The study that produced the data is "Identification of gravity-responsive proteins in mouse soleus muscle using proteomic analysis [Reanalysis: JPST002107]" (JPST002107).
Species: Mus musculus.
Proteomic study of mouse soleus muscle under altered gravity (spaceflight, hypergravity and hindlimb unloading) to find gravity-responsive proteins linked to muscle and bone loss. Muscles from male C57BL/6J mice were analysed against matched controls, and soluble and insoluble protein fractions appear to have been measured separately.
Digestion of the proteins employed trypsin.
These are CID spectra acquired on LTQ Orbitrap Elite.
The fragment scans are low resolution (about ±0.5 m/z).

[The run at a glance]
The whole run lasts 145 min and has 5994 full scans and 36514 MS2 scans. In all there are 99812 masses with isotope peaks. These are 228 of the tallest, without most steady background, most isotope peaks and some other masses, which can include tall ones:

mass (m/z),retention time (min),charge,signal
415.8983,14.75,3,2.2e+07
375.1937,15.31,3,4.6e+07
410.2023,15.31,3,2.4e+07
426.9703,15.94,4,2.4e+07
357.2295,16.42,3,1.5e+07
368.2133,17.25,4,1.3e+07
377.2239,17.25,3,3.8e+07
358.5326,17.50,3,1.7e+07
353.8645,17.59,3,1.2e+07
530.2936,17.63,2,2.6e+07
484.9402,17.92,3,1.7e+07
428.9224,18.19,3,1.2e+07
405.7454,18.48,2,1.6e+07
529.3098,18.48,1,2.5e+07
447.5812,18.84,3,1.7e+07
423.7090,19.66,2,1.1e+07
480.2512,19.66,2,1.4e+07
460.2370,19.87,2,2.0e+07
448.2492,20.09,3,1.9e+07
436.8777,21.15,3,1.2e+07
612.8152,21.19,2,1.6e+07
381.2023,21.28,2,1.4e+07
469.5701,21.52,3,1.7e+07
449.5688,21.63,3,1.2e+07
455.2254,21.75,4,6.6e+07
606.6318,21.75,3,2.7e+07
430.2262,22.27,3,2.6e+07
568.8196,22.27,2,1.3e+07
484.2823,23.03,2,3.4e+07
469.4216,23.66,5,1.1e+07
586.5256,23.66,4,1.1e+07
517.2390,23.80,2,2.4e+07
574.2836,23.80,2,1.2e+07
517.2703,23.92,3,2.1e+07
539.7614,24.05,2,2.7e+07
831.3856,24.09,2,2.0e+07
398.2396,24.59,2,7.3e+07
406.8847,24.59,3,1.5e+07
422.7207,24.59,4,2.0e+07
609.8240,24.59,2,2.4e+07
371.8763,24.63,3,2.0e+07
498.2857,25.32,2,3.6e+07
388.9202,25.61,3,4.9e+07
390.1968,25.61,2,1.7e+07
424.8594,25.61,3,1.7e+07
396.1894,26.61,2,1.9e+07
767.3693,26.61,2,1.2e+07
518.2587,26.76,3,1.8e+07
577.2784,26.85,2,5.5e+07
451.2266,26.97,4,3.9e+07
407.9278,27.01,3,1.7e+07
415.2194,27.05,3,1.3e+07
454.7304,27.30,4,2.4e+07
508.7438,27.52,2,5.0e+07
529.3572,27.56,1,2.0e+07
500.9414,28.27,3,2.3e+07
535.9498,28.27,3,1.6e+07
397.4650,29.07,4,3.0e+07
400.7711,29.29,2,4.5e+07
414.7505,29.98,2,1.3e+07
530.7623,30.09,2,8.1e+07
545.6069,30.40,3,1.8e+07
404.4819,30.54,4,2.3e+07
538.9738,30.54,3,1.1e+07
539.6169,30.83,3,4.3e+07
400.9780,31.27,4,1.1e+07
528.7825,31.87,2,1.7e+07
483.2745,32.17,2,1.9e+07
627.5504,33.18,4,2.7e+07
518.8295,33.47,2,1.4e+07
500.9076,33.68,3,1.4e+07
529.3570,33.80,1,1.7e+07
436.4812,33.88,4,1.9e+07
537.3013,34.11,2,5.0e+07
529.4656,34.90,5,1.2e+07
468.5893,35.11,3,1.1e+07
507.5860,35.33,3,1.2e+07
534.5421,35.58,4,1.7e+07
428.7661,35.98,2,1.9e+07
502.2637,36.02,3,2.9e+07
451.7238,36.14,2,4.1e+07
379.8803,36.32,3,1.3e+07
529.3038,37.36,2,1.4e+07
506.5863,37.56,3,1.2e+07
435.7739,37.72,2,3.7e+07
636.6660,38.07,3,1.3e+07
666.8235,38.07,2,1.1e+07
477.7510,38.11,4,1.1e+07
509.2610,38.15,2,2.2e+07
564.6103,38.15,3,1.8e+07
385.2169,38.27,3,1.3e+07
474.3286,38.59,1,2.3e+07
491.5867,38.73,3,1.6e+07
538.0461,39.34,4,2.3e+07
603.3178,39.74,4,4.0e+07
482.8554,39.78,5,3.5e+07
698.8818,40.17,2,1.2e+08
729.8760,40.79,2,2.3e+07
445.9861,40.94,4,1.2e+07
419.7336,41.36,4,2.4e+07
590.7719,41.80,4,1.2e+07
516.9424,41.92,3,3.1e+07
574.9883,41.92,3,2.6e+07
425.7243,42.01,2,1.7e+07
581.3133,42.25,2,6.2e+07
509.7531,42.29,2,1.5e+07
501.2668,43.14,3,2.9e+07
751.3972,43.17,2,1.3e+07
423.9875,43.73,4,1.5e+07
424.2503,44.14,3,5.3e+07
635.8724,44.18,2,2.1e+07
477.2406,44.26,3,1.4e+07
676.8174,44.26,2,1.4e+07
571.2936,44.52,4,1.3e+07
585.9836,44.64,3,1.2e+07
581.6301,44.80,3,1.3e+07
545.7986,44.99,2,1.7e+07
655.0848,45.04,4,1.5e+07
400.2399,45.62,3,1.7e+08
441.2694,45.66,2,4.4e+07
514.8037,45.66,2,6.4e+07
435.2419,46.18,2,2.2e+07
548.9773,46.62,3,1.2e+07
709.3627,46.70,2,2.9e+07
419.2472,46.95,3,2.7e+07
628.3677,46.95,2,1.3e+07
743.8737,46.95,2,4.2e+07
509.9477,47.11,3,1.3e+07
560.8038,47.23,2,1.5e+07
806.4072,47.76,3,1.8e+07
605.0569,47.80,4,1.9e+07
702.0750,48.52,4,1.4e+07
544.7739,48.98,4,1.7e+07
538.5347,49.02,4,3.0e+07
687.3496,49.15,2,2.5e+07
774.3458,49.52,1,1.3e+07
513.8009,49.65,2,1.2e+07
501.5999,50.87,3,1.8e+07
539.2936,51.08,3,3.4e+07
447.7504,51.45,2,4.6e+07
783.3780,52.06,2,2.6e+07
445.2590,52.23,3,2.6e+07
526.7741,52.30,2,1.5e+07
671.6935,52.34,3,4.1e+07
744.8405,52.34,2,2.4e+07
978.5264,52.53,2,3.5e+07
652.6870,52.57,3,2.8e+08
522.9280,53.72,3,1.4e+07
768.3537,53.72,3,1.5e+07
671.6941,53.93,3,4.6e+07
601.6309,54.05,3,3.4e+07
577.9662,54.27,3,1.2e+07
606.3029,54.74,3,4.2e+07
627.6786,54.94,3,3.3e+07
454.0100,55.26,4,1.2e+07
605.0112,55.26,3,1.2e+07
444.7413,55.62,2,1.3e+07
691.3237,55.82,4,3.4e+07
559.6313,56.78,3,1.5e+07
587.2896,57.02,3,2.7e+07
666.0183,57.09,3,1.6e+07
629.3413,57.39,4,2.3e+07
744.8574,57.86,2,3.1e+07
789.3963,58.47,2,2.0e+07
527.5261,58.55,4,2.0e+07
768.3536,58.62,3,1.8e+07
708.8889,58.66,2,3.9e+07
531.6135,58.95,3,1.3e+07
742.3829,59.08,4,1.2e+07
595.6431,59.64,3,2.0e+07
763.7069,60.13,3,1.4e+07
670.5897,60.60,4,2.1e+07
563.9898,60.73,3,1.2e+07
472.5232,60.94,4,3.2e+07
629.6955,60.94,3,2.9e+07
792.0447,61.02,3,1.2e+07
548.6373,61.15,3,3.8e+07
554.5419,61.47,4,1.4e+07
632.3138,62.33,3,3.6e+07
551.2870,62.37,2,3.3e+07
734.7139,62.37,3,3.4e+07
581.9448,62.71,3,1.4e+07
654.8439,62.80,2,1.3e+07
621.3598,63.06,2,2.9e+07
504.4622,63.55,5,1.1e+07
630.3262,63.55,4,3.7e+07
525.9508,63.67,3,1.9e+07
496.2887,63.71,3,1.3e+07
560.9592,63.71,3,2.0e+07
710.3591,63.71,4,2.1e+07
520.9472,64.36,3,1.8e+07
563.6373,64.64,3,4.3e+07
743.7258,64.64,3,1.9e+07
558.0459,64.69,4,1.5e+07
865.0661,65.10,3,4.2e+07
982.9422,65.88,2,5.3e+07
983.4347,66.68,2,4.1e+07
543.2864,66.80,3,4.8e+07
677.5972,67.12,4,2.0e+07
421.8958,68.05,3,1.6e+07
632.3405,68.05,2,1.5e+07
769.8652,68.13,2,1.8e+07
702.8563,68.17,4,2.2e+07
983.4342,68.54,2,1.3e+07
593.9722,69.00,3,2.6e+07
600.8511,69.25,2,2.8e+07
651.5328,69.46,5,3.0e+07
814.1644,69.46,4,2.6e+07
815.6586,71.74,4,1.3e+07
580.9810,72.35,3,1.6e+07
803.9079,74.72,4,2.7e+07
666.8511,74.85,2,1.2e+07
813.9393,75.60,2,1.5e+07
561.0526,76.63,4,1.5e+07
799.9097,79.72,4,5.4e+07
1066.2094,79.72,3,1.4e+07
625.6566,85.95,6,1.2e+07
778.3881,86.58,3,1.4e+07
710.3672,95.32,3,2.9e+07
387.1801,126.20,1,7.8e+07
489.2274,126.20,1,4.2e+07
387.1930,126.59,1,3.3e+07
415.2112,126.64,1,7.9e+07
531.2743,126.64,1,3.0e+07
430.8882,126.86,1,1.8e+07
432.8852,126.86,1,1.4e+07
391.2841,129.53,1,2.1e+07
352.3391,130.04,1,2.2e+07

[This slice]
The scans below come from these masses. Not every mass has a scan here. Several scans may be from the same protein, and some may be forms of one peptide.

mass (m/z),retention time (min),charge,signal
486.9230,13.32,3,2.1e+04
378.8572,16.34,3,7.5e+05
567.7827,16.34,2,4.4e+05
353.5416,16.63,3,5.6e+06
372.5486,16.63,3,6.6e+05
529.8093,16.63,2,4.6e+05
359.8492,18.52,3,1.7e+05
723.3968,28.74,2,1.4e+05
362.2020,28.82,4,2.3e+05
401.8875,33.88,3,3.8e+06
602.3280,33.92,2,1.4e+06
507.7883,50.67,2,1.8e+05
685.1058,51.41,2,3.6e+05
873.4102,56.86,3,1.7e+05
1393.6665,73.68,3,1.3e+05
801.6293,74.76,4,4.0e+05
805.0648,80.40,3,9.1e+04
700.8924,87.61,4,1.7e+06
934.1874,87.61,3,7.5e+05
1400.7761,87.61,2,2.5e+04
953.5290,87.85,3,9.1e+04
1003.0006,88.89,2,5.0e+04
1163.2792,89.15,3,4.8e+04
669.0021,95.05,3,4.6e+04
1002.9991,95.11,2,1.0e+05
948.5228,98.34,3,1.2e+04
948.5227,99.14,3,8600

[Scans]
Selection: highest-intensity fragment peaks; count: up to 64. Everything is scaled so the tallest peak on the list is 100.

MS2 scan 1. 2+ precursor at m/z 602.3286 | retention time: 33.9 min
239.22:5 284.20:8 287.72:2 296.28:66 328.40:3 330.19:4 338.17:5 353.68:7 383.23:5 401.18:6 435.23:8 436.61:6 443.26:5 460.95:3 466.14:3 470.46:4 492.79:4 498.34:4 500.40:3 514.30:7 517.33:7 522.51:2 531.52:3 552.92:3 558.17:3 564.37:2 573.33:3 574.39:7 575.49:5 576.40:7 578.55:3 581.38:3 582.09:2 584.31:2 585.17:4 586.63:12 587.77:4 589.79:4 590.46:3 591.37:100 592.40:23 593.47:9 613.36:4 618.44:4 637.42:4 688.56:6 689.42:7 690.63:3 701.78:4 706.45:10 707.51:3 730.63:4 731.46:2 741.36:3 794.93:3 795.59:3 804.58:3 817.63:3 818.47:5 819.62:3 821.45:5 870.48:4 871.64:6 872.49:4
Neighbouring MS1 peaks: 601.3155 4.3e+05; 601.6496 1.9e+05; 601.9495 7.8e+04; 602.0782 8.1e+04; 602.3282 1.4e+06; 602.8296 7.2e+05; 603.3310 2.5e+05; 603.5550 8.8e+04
Candidate sequences:
1. VAIVDDPRYR (99%)
Protein: Myosin-binding protein C, slow-type (Mybpc1, A0A571BEN1)
Fragment ions:
mz,ion
284.20,b3
338.17,y2
383.23,b4
498.34,b5
573.33,y4-H2O
591.37,y4
592.40,y4+i
613.36,b6
706.45,y5
707.51,y5+i
821.45,y6

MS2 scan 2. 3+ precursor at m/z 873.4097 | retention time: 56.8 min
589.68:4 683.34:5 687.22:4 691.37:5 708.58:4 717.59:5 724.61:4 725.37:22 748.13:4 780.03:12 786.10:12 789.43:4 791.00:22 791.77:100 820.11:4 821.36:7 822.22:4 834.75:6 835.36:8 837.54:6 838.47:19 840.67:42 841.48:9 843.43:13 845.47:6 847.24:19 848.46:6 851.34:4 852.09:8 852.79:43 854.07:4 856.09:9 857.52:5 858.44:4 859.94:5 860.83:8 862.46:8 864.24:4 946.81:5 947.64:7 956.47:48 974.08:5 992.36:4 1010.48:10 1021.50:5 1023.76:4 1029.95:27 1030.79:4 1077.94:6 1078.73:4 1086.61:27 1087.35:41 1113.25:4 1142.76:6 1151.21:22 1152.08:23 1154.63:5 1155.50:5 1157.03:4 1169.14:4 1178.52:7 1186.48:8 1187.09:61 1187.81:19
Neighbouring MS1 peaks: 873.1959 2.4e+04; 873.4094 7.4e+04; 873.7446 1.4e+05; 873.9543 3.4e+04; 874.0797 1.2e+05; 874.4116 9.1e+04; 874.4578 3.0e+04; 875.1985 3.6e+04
Candidate sequences:
1. VFAENM[Oxidation]C[Carbamidomethyl]GLSEDATMTKESAVIAK (99%)
Protein: Myosin-binding protein C, slow-type (Mybpc1, A0A571BEN1)
Fragment ions:
mz,ion
791.00,y15²⁺
791.77,y22³⁺
838.47,y16-H2O²⁺
840.67,y23³⁺
845.47,y8
847.24,y16²⁺
1010.48,a9
1029.95,y19²⁺
1151.21,y21²⁺

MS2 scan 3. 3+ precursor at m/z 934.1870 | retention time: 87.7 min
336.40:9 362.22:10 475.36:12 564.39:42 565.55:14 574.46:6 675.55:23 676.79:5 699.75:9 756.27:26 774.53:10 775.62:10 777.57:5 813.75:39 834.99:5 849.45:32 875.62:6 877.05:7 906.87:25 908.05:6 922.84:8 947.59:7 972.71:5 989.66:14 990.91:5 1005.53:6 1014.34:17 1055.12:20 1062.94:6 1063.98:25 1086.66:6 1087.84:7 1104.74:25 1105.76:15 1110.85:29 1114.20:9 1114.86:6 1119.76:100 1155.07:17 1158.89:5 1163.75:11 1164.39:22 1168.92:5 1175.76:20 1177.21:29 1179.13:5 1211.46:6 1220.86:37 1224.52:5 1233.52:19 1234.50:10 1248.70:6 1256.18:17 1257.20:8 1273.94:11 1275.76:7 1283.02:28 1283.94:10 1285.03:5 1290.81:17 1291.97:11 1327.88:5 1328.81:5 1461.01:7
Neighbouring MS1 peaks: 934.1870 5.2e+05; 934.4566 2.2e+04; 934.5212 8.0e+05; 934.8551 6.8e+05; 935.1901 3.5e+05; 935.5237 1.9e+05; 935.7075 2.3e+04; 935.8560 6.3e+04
Candidate sequences:
1. VHVIDPPKIILDGLDADNTVTVIAGSK (99%)
Protein: Myosin-binding protein C, slow-type (Mybpc1, A0A571BEN1)
Fragment ions:
mz,ion
336.40,b3
362.22,y4
475.36,y5
564.39,b5
565.55,b5+i
574.46,y6
675.55,y7
699.75,b13²⁺
756.27,b14²⁺
774.53,y8
813.75,b15²⁺
849.45,b16²⁺
875.62,y9
906.87,b17²⁺
972.71,y10-NH3
989.66,y10
1014.34,b19²⁺
1063.98,b20²⁺
1086.66,y11-H2O
1104.74,y11
1105.76,y11+i
1114.20,b21²⁺
1163.75,b22²⁺
1175.76,y12
1211.46,b23-H2O²⁺
1233.52,y24²⁺
1256.18,b24²⁺
1273.94,y25-H2O²⁺
1283.02,y25²⁺
1290.81,y13
1291.97,y13+i
1327.88,b26²⁺
1461.01,y15

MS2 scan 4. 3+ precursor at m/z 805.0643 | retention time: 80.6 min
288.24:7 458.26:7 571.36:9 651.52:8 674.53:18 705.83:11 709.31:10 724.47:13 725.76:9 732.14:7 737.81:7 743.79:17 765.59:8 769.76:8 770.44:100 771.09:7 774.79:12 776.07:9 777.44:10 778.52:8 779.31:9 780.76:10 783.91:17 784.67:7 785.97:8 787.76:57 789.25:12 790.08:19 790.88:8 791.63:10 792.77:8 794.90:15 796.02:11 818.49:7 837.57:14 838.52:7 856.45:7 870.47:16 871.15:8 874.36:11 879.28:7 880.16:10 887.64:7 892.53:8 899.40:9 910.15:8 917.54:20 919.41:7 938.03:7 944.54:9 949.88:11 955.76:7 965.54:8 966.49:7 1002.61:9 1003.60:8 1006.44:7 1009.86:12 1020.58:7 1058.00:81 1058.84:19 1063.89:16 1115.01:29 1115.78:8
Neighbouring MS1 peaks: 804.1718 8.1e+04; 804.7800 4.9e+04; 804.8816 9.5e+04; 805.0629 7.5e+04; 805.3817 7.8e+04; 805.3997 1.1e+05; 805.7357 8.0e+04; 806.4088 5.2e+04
Candidate sequences:
1. NANPNEYEK[Carbamidomethyl]IAFQYGITDLR (50%)
2. NANPNEYE[Carbamidomethyl]KIAFQYGITDLR (10%)
3. NANPNE[Carbamidomethyl]YEKIAFQYGITDLR (10%)
Positional isomers that this scan does not fully resolve.
Protein: Myosin-binding protein C, slow-type (Mybpc1, A0A571BEN1), if the peptide is right
Fragment ions under the best match:
mz,ion
288.24,y2
651.52,b11²⁺
674.53,y6
789.25,b13²⁺
837.57,y7
838.52,y7+i
870.47,b14²⁺
887.64,y14²⁺
899.40,b15²⁺
955.76,b16²⁺
965.54,y8
1058.00,y17²⁺
1063.89,b18²⁺
1115.01,y18²⁺

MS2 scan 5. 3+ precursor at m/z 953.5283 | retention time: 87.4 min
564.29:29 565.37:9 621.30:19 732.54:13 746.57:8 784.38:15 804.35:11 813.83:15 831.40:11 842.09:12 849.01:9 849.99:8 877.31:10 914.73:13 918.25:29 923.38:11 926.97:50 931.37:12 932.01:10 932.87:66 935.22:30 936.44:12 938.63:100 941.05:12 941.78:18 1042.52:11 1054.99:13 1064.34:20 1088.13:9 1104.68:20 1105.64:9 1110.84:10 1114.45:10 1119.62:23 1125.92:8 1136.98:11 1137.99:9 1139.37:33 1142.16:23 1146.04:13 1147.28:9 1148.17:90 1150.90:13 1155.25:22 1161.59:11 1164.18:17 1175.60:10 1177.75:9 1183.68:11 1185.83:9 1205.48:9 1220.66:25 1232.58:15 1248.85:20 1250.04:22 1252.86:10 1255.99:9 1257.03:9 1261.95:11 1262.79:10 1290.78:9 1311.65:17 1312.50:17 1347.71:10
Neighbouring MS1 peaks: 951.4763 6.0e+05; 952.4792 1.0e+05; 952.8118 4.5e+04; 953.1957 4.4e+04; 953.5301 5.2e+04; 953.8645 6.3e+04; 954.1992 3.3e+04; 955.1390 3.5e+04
Candidate sequences:
1. VHVIDPPK[Carboxymethyl]IILDGLDADNTVTVIAGSK (35%)
Protein: Myosin-binding protein C, slow-type (Mybpc1, A0A571BEN1), if the peptide is right
Fragment ions:
mz,ion
564.29,b5
565.37,b5+i
926.97,b17-H2O²⁺ or b17-NH3²⁺
1104.68,y11
1105.64,y11+i
1139.37,y22-H2O²⁺
1148.17,y22²⁺
1175.60,y12
1290.78,y13
1311.65,y25²⁺

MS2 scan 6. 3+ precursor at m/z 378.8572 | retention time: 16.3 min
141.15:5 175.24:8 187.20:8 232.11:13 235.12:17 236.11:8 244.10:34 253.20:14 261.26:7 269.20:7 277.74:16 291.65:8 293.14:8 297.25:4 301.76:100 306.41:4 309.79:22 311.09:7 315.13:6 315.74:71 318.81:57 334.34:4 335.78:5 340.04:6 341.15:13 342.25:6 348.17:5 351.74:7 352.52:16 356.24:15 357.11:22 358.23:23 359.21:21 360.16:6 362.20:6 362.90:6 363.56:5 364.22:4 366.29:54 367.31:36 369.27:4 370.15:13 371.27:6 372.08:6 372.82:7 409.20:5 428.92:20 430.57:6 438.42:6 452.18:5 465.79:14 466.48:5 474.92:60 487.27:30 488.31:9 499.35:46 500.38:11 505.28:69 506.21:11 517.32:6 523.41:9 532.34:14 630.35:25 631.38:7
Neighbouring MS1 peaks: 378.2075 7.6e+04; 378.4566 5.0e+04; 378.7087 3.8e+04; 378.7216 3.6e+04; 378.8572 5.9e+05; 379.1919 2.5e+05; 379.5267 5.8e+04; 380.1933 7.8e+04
Candidate sequences:
1. ADKAIMEGSGR (99%)
Protein: Myosin-binding protein C, slow-type (Mybpc1, A0A571BEN1)
Fragment ions:
mz,ion
175.24,y1
187.20,b2
232.11,y2
253.20,y5²⁺
315.13,b3
315.74,b6²⁺
318.81,y6²⁺
358.23,y4-H2O or a4
474.92,y9²⁺
499.35,b5
500.38,b5+i
505.28,y5
506.21,y5+i
532.34,y10²⁺
630.35,b6
631.38,b6+i

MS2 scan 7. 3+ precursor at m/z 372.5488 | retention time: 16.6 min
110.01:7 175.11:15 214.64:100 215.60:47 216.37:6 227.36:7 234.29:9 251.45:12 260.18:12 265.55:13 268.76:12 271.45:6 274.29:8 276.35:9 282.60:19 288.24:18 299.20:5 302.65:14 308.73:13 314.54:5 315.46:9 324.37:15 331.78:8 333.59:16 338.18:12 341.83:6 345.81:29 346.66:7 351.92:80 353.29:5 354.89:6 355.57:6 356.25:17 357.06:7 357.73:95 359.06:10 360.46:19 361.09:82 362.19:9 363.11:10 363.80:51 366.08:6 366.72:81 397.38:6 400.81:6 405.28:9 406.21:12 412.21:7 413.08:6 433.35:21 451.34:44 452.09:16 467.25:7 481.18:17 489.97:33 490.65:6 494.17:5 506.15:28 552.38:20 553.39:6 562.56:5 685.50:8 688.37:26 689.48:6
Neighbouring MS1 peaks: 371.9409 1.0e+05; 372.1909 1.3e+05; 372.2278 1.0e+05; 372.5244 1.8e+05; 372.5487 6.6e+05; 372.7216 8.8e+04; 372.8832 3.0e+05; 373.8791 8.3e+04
Candidate sequences:
1. HLK[Carbamidomethyl]QTYIR (65%)
Protein: Myosin-binding protein C, slow-type (Mybpc1, A0A571BEN1), if the peptide is right
Fragment ions:
mz,ion
175.11,y1
282.60,b4²⁺
288.24,y2
324.37,b5-H2O²⁺
333.59,b5²⁺
366.72,precursor-H2O³⁺
433.35,y6²⁺ or y3-H2O
451.34,y3
489.97,y7²⁺
552.38,y4
553.39,y4+i

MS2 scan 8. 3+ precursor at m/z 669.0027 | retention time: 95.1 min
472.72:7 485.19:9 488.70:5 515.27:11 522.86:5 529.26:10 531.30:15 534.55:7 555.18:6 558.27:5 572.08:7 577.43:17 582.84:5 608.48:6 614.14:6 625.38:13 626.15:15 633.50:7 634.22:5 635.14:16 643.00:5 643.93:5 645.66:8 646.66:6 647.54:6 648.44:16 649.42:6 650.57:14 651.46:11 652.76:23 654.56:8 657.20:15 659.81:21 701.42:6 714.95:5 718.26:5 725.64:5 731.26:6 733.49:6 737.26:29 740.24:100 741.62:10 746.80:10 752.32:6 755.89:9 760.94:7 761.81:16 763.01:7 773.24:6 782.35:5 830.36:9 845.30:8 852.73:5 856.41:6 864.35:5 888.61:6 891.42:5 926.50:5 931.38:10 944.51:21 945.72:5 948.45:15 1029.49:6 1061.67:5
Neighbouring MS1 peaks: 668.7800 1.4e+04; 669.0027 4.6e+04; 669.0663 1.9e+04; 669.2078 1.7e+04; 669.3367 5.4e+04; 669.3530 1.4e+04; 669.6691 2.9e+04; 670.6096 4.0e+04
Candidate sequences:
1. TN[Deamidated]ATITELVIGNEYYFR (90%)
Protein: Myosin-binding protein C, slow-type (Mybpc1, A0A571BEN1)
Fragment ions:
mz,ion
485.19,y3
529.26,b10²⁺
531.30,y8²⁺
648.44,y4
649.42,y4+i
845.30,b8
891.42,y6
931.38,y7-NH3
944.51,b9
948.45,y7

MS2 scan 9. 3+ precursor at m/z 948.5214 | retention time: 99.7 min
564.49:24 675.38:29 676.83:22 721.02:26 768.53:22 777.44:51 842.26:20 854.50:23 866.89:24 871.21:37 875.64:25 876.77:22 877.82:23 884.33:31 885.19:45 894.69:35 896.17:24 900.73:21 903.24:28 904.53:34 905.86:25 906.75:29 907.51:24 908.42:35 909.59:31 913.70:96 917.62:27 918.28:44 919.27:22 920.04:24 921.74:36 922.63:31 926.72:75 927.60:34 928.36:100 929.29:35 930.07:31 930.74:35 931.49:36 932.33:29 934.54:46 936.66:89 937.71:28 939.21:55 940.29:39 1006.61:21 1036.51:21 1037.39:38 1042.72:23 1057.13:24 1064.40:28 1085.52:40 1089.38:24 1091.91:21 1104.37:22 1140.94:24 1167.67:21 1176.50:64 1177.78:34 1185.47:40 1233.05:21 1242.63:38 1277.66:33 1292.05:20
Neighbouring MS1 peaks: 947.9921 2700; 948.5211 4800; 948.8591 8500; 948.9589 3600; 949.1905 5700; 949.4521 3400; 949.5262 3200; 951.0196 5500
Candidate sequences:
1. [Carbamyl]-VHVIDPPKIILDGLDADNTVTVIAGSK (30%)
2. VHVIDPPK[Carbamyl]IILDGLDADNTVTVIAGSK (5%)
Positional isomers that this scan does not fully resolve.
Protein: Myosin-binding protein C, slow-type (Mybpc1, A0A571BEN1), if the peptide is right
Fragment ions under the best match:
mz,ion
675.38,y7
721.02,b13²⁺
768.53,b14-H2O²⁺
777.44,b14²⁺
875.64,y9
928.36,b17²⁺
1042.72,b9
1085.52,b20²⁺
1104.37,y11
1185.47,b22²⁺
1277.66,b24²⁺

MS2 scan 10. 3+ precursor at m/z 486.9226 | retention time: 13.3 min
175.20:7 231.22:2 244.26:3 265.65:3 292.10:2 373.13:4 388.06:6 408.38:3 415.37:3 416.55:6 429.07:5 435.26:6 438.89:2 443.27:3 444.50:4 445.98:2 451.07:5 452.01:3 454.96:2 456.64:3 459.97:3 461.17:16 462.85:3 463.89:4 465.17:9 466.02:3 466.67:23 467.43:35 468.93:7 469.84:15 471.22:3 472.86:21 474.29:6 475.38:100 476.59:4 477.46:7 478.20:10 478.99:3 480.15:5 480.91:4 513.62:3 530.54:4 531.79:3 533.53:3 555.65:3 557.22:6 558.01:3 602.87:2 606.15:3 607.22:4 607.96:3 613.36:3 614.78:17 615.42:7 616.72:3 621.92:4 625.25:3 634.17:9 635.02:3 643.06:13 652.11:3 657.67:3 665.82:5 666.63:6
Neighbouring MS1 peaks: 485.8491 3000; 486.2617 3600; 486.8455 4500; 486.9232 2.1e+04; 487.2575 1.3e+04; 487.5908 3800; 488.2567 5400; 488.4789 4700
Candidate sequences: none found

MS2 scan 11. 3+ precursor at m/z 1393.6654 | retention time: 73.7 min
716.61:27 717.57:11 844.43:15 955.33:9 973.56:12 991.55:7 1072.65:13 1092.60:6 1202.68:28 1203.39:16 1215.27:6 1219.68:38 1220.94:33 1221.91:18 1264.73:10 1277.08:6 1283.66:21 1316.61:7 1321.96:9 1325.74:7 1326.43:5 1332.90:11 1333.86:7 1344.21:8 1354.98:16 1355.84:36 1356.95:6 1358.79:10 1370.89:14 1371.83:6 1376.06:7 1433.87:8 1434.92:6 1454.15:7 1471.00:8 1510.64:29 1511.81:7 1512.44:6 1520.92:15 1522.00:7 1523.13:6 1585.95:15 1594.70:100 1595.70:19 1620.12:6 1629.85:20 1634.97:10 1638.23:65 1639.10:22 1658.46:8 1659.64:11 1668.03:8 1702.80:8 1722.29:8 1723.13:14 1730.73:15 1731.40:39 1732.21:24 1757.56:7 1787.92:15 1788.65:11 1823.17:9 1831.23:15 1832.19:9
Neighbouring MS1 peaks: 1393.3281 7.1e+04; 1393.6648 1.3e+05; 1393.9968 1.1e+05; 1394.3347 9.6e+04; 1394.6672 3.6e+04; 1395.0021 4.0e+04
Candidate sequences:
1. DSEWSLGESPAGGEEQDKQN[Deamidated]ANSQLSTLFVEKPQTGSVK (25%)
2. DSEWSLGESPAGGEEQDKQNAN[Deamidated]SQLSTLFVEKPQTGSVK (25%)
3. DSEWSLGESPAGGEEQDKQ[Deamidated]NANSQLSTLFVEKPQTGSVK (15%)
4. DSEWSLGESPAGGEEQDKQNANSQ[Deamidated]LSTLFVEKPQTGSVK (10%)
Positional isomers that this scan does not fully resolve.
Protein: a variant or close relative of Myosin-binding protein C, slow-type (Mybpc1, A0A571BEN1), if the peptide is right
Fragment ions under the best match:
mz,ion
716.61,y7
717.57,y7+i
844.43,y8
973.56,y9
991.55,b9
1072.65,y10
1092.60,y31³⁺
1202.68,y11-NH3
1203.39,y22²⁺
1219.68,y11
1264.73,b24-H2O²⁺
1326.43,y37³⁺
1332.90,y12
1333.86,y12+i
1433.87,y13
1434.92,y13+i
1454.15,y26²⁺
1510.64,y28²⁺
1520.92,y14
1522.00,y14+i
1585.95,y30-H2O²⁺
1594.70,y30²⁺
1638.23,y31²⁺
1659.64,b16
1702.80,y32²⁺
1731.40,y33²⁺
1787.92,y34²⁺

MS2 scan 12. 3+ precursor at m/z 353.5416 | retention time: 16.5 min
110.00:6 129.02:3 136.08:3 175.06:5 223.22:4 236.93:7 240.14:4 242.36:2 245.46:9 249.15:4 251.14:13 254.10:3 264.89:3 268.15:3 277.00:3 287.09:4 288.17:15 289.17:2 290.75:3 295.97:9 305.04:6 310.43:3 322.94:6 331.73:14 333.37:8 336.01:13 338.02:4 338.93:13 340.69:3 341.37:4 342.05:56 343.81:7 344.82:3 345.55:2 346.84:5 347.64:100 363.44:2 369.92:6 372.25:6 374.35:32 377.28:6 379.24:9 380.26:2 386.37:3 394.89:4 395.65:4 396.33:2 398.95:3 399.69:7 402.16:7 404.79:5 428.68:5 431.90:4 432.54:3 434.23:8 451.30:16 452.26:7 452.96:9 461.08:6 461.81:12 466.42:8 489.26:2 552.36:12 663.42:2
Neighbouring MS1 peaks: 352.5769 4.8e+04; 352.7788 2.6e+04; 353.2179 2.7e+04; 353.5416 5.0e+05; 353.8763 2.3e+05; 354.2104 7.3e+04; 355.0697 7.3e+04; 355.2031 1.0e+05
Candidate sequences:
1. HLKQTYIR (99%)
Protein: Myosin-binding protein C, slow-type (Mybpc1, A0A571BEN1)
Fragment ions:
mz,ion
136.08,imm. Y
175.06,y1
251.14,b2
288.17,y2
331.73,y5-H2O²⁺
340.69,y5²⁺
347.64,precursor-H2O³⁺
379.24,b3
380.26,b3+i
451.30,y3
552.36,y4

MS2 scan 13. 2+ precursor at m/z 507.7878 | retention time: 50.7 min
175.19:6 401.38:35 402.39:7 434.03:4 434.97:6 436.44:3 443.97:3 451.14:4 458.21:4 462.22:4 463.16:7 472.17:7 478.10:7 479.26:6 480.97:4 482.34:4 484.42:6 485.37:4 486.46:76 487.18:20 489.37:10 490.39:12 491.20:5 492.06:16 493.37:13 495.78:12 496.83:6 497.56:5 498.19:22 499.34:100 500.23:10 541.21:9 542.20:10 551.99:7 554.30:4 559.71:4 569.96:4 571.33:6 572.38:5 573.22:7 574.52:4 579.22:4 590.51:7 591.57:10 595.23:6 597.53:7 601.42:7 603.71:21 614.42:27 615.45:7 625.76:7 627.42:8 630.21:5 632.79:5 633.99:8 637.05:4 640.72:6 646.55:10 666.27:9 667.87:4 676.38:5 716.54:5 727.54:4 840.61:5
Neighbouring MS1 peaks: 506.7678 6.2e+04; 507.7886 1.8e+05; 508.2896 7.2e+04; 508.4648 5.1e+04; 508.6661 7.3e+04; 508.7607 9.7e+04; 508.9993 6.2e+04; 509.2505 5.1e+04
Candidate sequences:
1. [Carbamyl]-VRAEDLLR (80%)
Protein: Myosin-binding protein C, slow-type (Mybpc1, A0A571BEN1), if the peptide is right
Fragment ions:
mz,ion
175.19,y1
401.38,y3
402.39,y3+i
482.34,b4-NH3
614.42,b5
615.45,b5+i
627.42,y5-H2O
716.54,y6
727.54,b6
840.61,b7

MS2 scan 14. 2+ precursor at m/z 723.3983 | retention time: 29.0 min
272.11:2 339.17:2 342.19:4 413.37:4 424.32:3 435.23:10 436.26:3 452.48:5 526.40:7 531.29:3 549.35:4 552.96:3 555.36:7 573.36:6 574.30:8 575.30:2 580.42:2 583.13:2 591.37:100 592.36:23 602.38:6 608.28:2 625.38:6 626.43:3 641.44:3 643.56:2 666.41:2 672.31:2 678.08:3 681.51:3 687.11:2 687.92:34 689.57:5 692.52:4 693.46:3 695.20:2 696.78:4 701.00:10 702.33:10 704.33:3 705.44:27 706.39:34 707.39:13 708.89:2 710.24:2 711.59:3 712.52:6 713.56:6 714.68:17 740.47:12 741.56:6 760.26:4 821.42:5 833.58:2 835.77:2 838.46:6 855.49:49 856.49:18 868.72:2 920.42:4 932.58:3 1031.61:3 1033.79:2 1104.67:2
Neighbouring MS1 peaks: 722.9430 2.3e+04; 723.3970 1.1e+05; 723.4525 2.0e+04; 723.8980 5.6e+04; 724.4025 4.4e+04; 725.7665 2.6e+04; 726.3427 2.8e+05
Compared with scan 1, the neutral mass is about 242.14 Da heavier. Shared peaks include that scan's y4, y5 and y6. Shifted by that mass: that scan's b3 to 526.40 (b5 here), b4 to 625.38 (b6 here), b5 to 740.47 (b7 here), b6 to 855.49 (b8 here).
Candidate sequences:
1. NKVAIVDDPRYR (99%)
Protein: Myosin-binding protein C, slow-type (Mybpc1, A0A571BEN1)
Fragment ions:
mz,ion
342.19,b3
413.37,b4
526.40,b5
573.36,y4-H2O
574.30,y4-NH3
575.30,y4-NH3+i
591.37,y4
592.36,y4+i
602.38,y10²⁺
625.38,b6
626.43,b6+i
666.41,y11²⁺
706.39,y5
707.39,y5+i
714.68,precursor-H2O²⁺
740.47,b7
741.56,b7+i
821.42,y6
838.46,b8-NH3
855.49,b8
856.49,b8+i
920.42,y7
1104.67,y9

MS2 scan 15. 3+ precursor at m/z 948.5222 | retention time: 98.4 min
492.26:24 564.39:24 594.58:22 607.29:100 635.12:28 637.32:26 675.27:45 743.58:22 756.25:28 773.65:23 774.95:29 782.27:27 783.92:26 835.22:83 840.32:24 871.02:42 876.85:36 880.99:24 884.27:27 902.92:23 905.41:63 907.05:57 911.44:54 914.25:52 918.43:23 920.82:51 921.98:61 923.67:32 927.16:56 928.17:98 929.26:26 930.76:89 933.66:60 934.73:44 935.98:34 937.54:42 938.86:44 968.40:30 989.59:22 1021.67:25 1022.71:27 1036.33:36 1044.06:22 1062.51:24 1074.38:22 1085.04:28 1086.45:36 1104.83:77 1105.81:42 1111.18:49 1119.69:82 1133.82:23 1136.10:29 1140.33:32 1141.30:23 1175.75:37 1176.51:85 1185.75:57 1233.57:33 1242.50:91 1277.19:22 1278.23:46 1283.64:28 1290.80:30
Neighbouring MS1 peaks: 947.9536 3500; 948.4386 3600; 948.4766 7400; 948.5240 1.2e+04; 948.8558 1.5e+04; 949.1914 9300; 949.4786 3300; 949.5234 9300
Against scan 3, the neutral mass is about 43.01 Da heavier. The peaks in common include that scan's y7, y10, y12, y13 and y24²⁺. Shifted by that mass, divided by the ion's charge: scan 3's b5 to 607.29, b15²⁺ to 835.22, b17²⁺ to 928.17, b20²⁺ to 1085.04, b21²⁺ to 1136.10.
Candidate sequences:
1. [Carbamyl]-VHVIDPPKIILDGLDADNTVTVIAGSK (75%)
Protein: Myosin-binding protein C, slow-type (Mybpc1, A0A571BEN1), if the peptide is right
Fragment ions:
mz,ion
492.26,b4
607.29,b5
635.12,b11²⁺
675.27,y7
835.22,b15²⁺
928.17,b17²⁺
989.59,y10
1085.04,b20²⁺
1136.10,b21²⁺
1175.75,y12
1233.57,y24²⁺
1277.19,b24²⁺
1290.80,y13

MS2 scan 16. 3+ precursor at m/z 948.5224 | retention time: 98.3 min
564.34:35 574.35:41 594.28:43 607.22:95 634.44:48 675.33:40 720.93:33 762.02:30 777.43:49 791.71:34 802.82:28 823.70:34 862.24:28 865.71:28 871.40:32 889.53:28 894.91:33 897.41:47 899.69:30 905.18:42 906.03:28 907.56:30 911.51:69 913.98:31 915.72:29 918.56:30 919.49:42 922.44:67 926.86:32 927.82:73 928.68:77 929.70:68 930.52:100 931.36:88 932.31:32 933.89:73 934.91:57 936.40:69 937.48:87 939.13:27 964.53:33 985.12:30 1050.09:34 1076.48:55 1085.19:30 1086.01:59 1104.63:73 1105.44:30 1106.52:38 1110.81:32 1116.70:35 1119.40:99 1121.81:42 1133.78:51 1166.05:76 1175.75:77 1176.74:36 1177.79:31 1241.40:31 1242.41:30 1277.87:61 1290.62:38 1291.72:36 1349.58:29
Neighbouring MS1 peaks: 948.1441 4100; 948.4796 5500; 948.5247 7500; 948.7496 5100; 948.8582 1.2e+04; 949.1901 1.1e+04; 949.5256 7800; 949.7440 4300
Against scan 3, the neutral mass is about 43.01 Da heavier. Shared peaks include scan 3's y6, y7, y11, y12 and y13. Shifted by that mass, divided by the ion's charge: that scan's b13²⁺ to 720.93, b14²⁺ to 777.43, b20²⁺ to 1085.19, b26²⁺ to 1349.58.
Candidate sequences:
1. [Carbamyl]-VHVIDPPKIILDGLDADNTVTVIAGSK (75%)
Protein: Myosin-binding protein C, slow-type (Mybpc1, A0A571BEN1), if the peptide is right
Fragment ions:
mz,ion
574.35,y6
675.33,y7
720.93,b13²⁺
777.43,b14²⁺
985.12,b18²⁺
1085.19,b20²⁺
1104.63,y11
1105.44,y11+i
1119.40,y22²⁺
1175.75,y12
1290.62,y13
1291.72,y13+i
1349.58,b26²⁺

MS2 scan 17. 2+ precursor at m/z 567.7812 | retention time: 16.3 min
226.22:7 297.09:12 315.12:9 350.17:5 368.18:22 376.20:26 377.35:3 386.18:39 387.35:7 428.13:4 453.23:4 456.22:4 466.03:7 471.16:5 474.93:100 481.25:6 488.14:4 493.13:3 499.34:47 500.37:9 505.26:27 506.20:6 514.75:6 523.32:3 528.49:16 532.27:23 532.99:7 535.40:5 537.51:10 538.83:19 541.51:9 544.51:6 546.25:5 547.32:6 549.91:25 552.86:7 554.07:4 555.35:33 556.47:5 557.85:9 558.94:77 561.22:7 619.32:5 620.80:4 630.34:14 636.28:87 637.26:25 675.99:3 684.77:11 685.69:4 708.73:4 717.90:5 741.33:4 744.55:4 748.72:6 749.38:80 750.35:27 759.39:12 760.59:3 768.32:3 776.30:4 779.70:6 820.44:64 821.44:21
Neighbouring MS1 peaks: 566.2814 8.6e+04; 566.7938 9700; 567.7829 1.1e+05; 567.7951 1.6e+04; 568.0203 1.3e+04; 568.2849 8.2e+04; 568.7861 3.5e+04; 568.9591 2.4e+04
The same neutral mass as scan 6, at another charge and at about the same time. Recurring here: that scan's b3, b5, b6, y5, y9²⁺ and y10²⁺.
Candidate sequences:
1. ADKAIMEGSGR (99%)
Protein: Myosin-binding protein C, slow-type (Mybpc1, A0A571BEN1)
Fragment ions:
mz,ion
297.09,b3-H2O
315.12,b3
368.18,b4-H2O
376.20,y4
377.35,y4+i
386.18,b4
387.35,b4+i
474.93,y9²⁺
481.25,b5-H2O
499.34,b5
500.37,b5+i
505.26,y5
506.20,y5+i
532.27,y10²⁺
558.94,precursor-H2O²⁺
619.32,y6-NH3
630.34,b6
636.28,y6
637.26,y6+i
741.33,b7-H2O
749.38,y7
750.35,y7+i
759.39,b7
820.44,y8
821.44,y8+i

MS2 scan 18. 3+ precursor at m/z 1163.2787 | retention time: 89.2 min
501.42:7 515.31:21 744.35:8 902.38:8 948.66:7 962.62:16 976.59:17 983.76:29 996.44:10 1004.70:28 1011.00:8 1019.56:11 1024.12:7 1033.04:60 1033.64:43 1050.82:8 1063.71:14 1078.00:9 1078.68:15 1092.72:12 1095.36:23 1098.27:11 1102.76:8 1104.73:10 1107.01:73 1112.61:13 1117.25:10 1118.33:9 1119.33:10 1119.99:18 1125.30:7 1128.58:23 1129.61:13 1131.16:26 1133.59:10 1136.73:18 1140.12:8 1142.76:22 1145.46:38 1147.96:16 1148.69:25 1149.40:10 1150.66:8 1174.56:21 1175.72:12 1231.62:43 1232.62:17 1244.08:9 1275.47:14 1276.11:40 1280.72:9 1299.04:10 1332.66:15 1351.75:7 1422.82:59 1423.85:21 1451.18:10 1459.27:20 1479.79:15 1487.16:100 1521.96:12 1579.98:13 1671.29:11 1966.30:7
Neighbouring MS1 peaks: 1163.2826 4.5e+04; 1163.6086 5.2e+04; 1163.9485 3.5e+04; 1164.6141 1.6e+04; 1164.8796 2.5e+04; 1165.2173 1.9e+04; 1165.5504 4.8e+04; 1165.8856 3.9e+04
Candidate sequences:
1. IHK[Carboxymethyl]LVIANALIEDEGEYVFTPDAYNVPLSAK (30%)
Protein: Myosin-binding protein C, slow-type (Mybpc1, A0A571BEN1), if the peptide is right
Fragment ions:
mz,ion
515.31,y5
902.38,b16²⁺
962.62,y9
1033.64,b18²⁺
1098.27,b19-H2O²⁺
1107.01,b19²⁺
1148.69,b20-H2O²⁺
1174.56,y11
1175.72,y11+i
1276.11,y12
1299.04,b23²⁺
1422.82,y13
1423.85,y13+i
1487.16,b26²⁺
1521.96,y14
1671.29,b30²⁺

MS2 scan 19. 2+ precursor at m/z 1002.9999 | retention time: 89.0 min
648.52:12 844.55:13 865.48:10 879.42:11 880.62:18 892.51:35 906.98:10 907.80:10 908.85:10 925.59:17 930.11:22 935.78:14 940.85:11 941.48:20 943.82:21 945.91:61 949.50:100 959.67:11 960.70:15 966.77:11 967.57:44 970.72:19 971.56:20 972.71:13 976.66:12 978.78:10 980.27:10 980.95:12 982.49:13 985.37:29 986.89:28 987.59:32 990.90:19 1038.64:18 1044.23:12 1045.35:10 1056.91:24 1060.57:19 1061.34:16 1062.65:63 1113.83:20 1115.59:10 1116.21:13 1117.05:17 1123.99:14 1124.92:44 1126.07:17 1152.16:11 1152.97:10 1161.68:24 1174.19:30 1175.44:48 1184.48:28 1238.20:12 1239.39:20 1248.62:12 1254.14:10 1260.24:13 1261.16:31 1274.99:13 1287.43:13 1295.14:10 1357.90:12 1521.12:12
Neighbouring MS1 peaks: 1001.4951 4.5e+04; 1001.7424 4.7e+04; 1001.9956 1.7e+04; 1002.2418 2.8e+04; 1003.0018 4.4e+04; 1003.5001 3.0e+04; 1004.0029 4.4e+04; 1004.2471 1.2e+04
Candidate sequences:
1. TNATITELVIGN[Deamidated]EYYFR (80%)
Protein: Myosin-binding protein C, slow-type (Mybpc1, A0A571BEN1), if the peptide is right
Fragment ions:
mz,ion
648.52,y4
844.55,b8
892.51,y6
925.59,b9-H2O
949.50,y7
1038.64,b10-H2O
1062.65,y8
1113.83,b11
1161.68,y9
1357.90,b13

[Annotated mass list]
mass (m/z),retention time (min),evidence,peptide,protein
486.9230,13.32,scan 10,unknown,-
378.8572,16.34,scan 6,ADKAIMEGSGR,Mybpc1
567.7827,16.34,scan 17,ADKAIMEGSGR,Mybpc1
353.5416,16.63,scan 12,HLKQTYIR,Mybpc1
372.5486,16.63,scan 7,HLK[Carbamidomethyl]QTYIR (uncertain),"Mybpc1, if the peptide is right"
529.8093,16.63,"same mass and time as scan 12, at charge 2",HLKQTYIR,Mybpc1
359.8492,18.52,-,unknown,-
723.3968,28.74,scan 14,NKVAIVDDPRYR,Mybpc1
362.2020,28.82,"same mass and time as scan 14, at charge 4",NKVAIVDDPRYR,Mybpc1
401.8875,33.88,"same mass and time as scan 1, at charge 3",VAIVDDPRYR,Mybpc1
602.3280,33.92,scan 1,VAIVDDPRYR,Mybpc1
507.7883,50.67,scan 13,[Carbamyl]-VRAEDLLR (uncertain),"Mybpc1, if the peptide is right"
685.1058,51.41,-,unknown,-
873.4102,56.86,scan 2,VFAENM[Oxidation]C[Carbamidomethyl]GLSEDATMTKESAVIAK,Mybpc1
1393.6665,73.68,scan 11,DSEWSLGESPAGGEEQDKQN[Deamidated]ANSQLSTLFVEKPQTGSVK (only a guess),"a variant or close relative of Mybpc1, if the peptide is right"
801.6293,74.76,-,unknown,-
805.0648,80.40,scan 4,NANPNEYEK[Carbamidomethyl]IAFQYGITDLR (only a guess),"Mybpc1, if the peptide is right"
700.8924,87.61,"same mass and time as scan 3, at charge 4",VHVIDPPKIILDGLDADNTVTVIAGSK,Mybpc1
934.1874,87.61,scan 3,VHVIDPPKIILDGLDADNTVTVIAGSK,Mybpc1
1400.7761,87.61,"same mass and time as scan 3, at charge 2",VHVIDPPKIILDGLDADNTVTVIAGSK,Mybpc1
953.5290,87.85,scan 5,VHVIDPPK[Carboxymethyl]IILDGLDADNTVTVIAGSK (only a guess),"Mybpc1, if the peptide is right"
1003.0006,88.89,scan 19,TNATITELVIGN[Deamidated]EYYFR (uncertain),"Mybpc1, if the peptide is right"
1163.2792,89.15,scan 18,IHK[Carboxymethyl]LVIANALIEDEGEYVFTPDAYNVPLSAK (only a guess),"Mybpc1, if the peptide is right"
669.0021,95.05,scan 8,TN[Deamidated]ATITELVIGNEYYFR,Mybpc1
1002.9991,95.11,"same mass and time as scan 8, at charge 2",TN[Deamidated]ATITELVIGNEYYFR,Mybpc1
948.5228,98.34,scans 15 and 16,[Carbamyl]-VHVIDPPKIILDGLDADNTVTVIAGSK (uncertain),"Mybpc1, if the peptide is right"
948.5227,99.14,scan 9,[Carbamyl]-VHVIDPPKIILDGLDADNTVTVIAGSK (only a guess),"Mybpc1, if the peptide is right"

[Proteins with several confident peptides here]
- Scans 1, 2, 3, 6, 8, 12, 14 and 17: 7 peptides of Myosin-binding protein C, slow-type (Mybpc1, A0A571BEN1). These scans cover residues 503-529, 549-559, 813-820, 957-997 and 1052-1063 of its 1139 residues. Scans 4, 5, 7, 9, 11, 13, 15, 16, 18 and 19 may belong here too.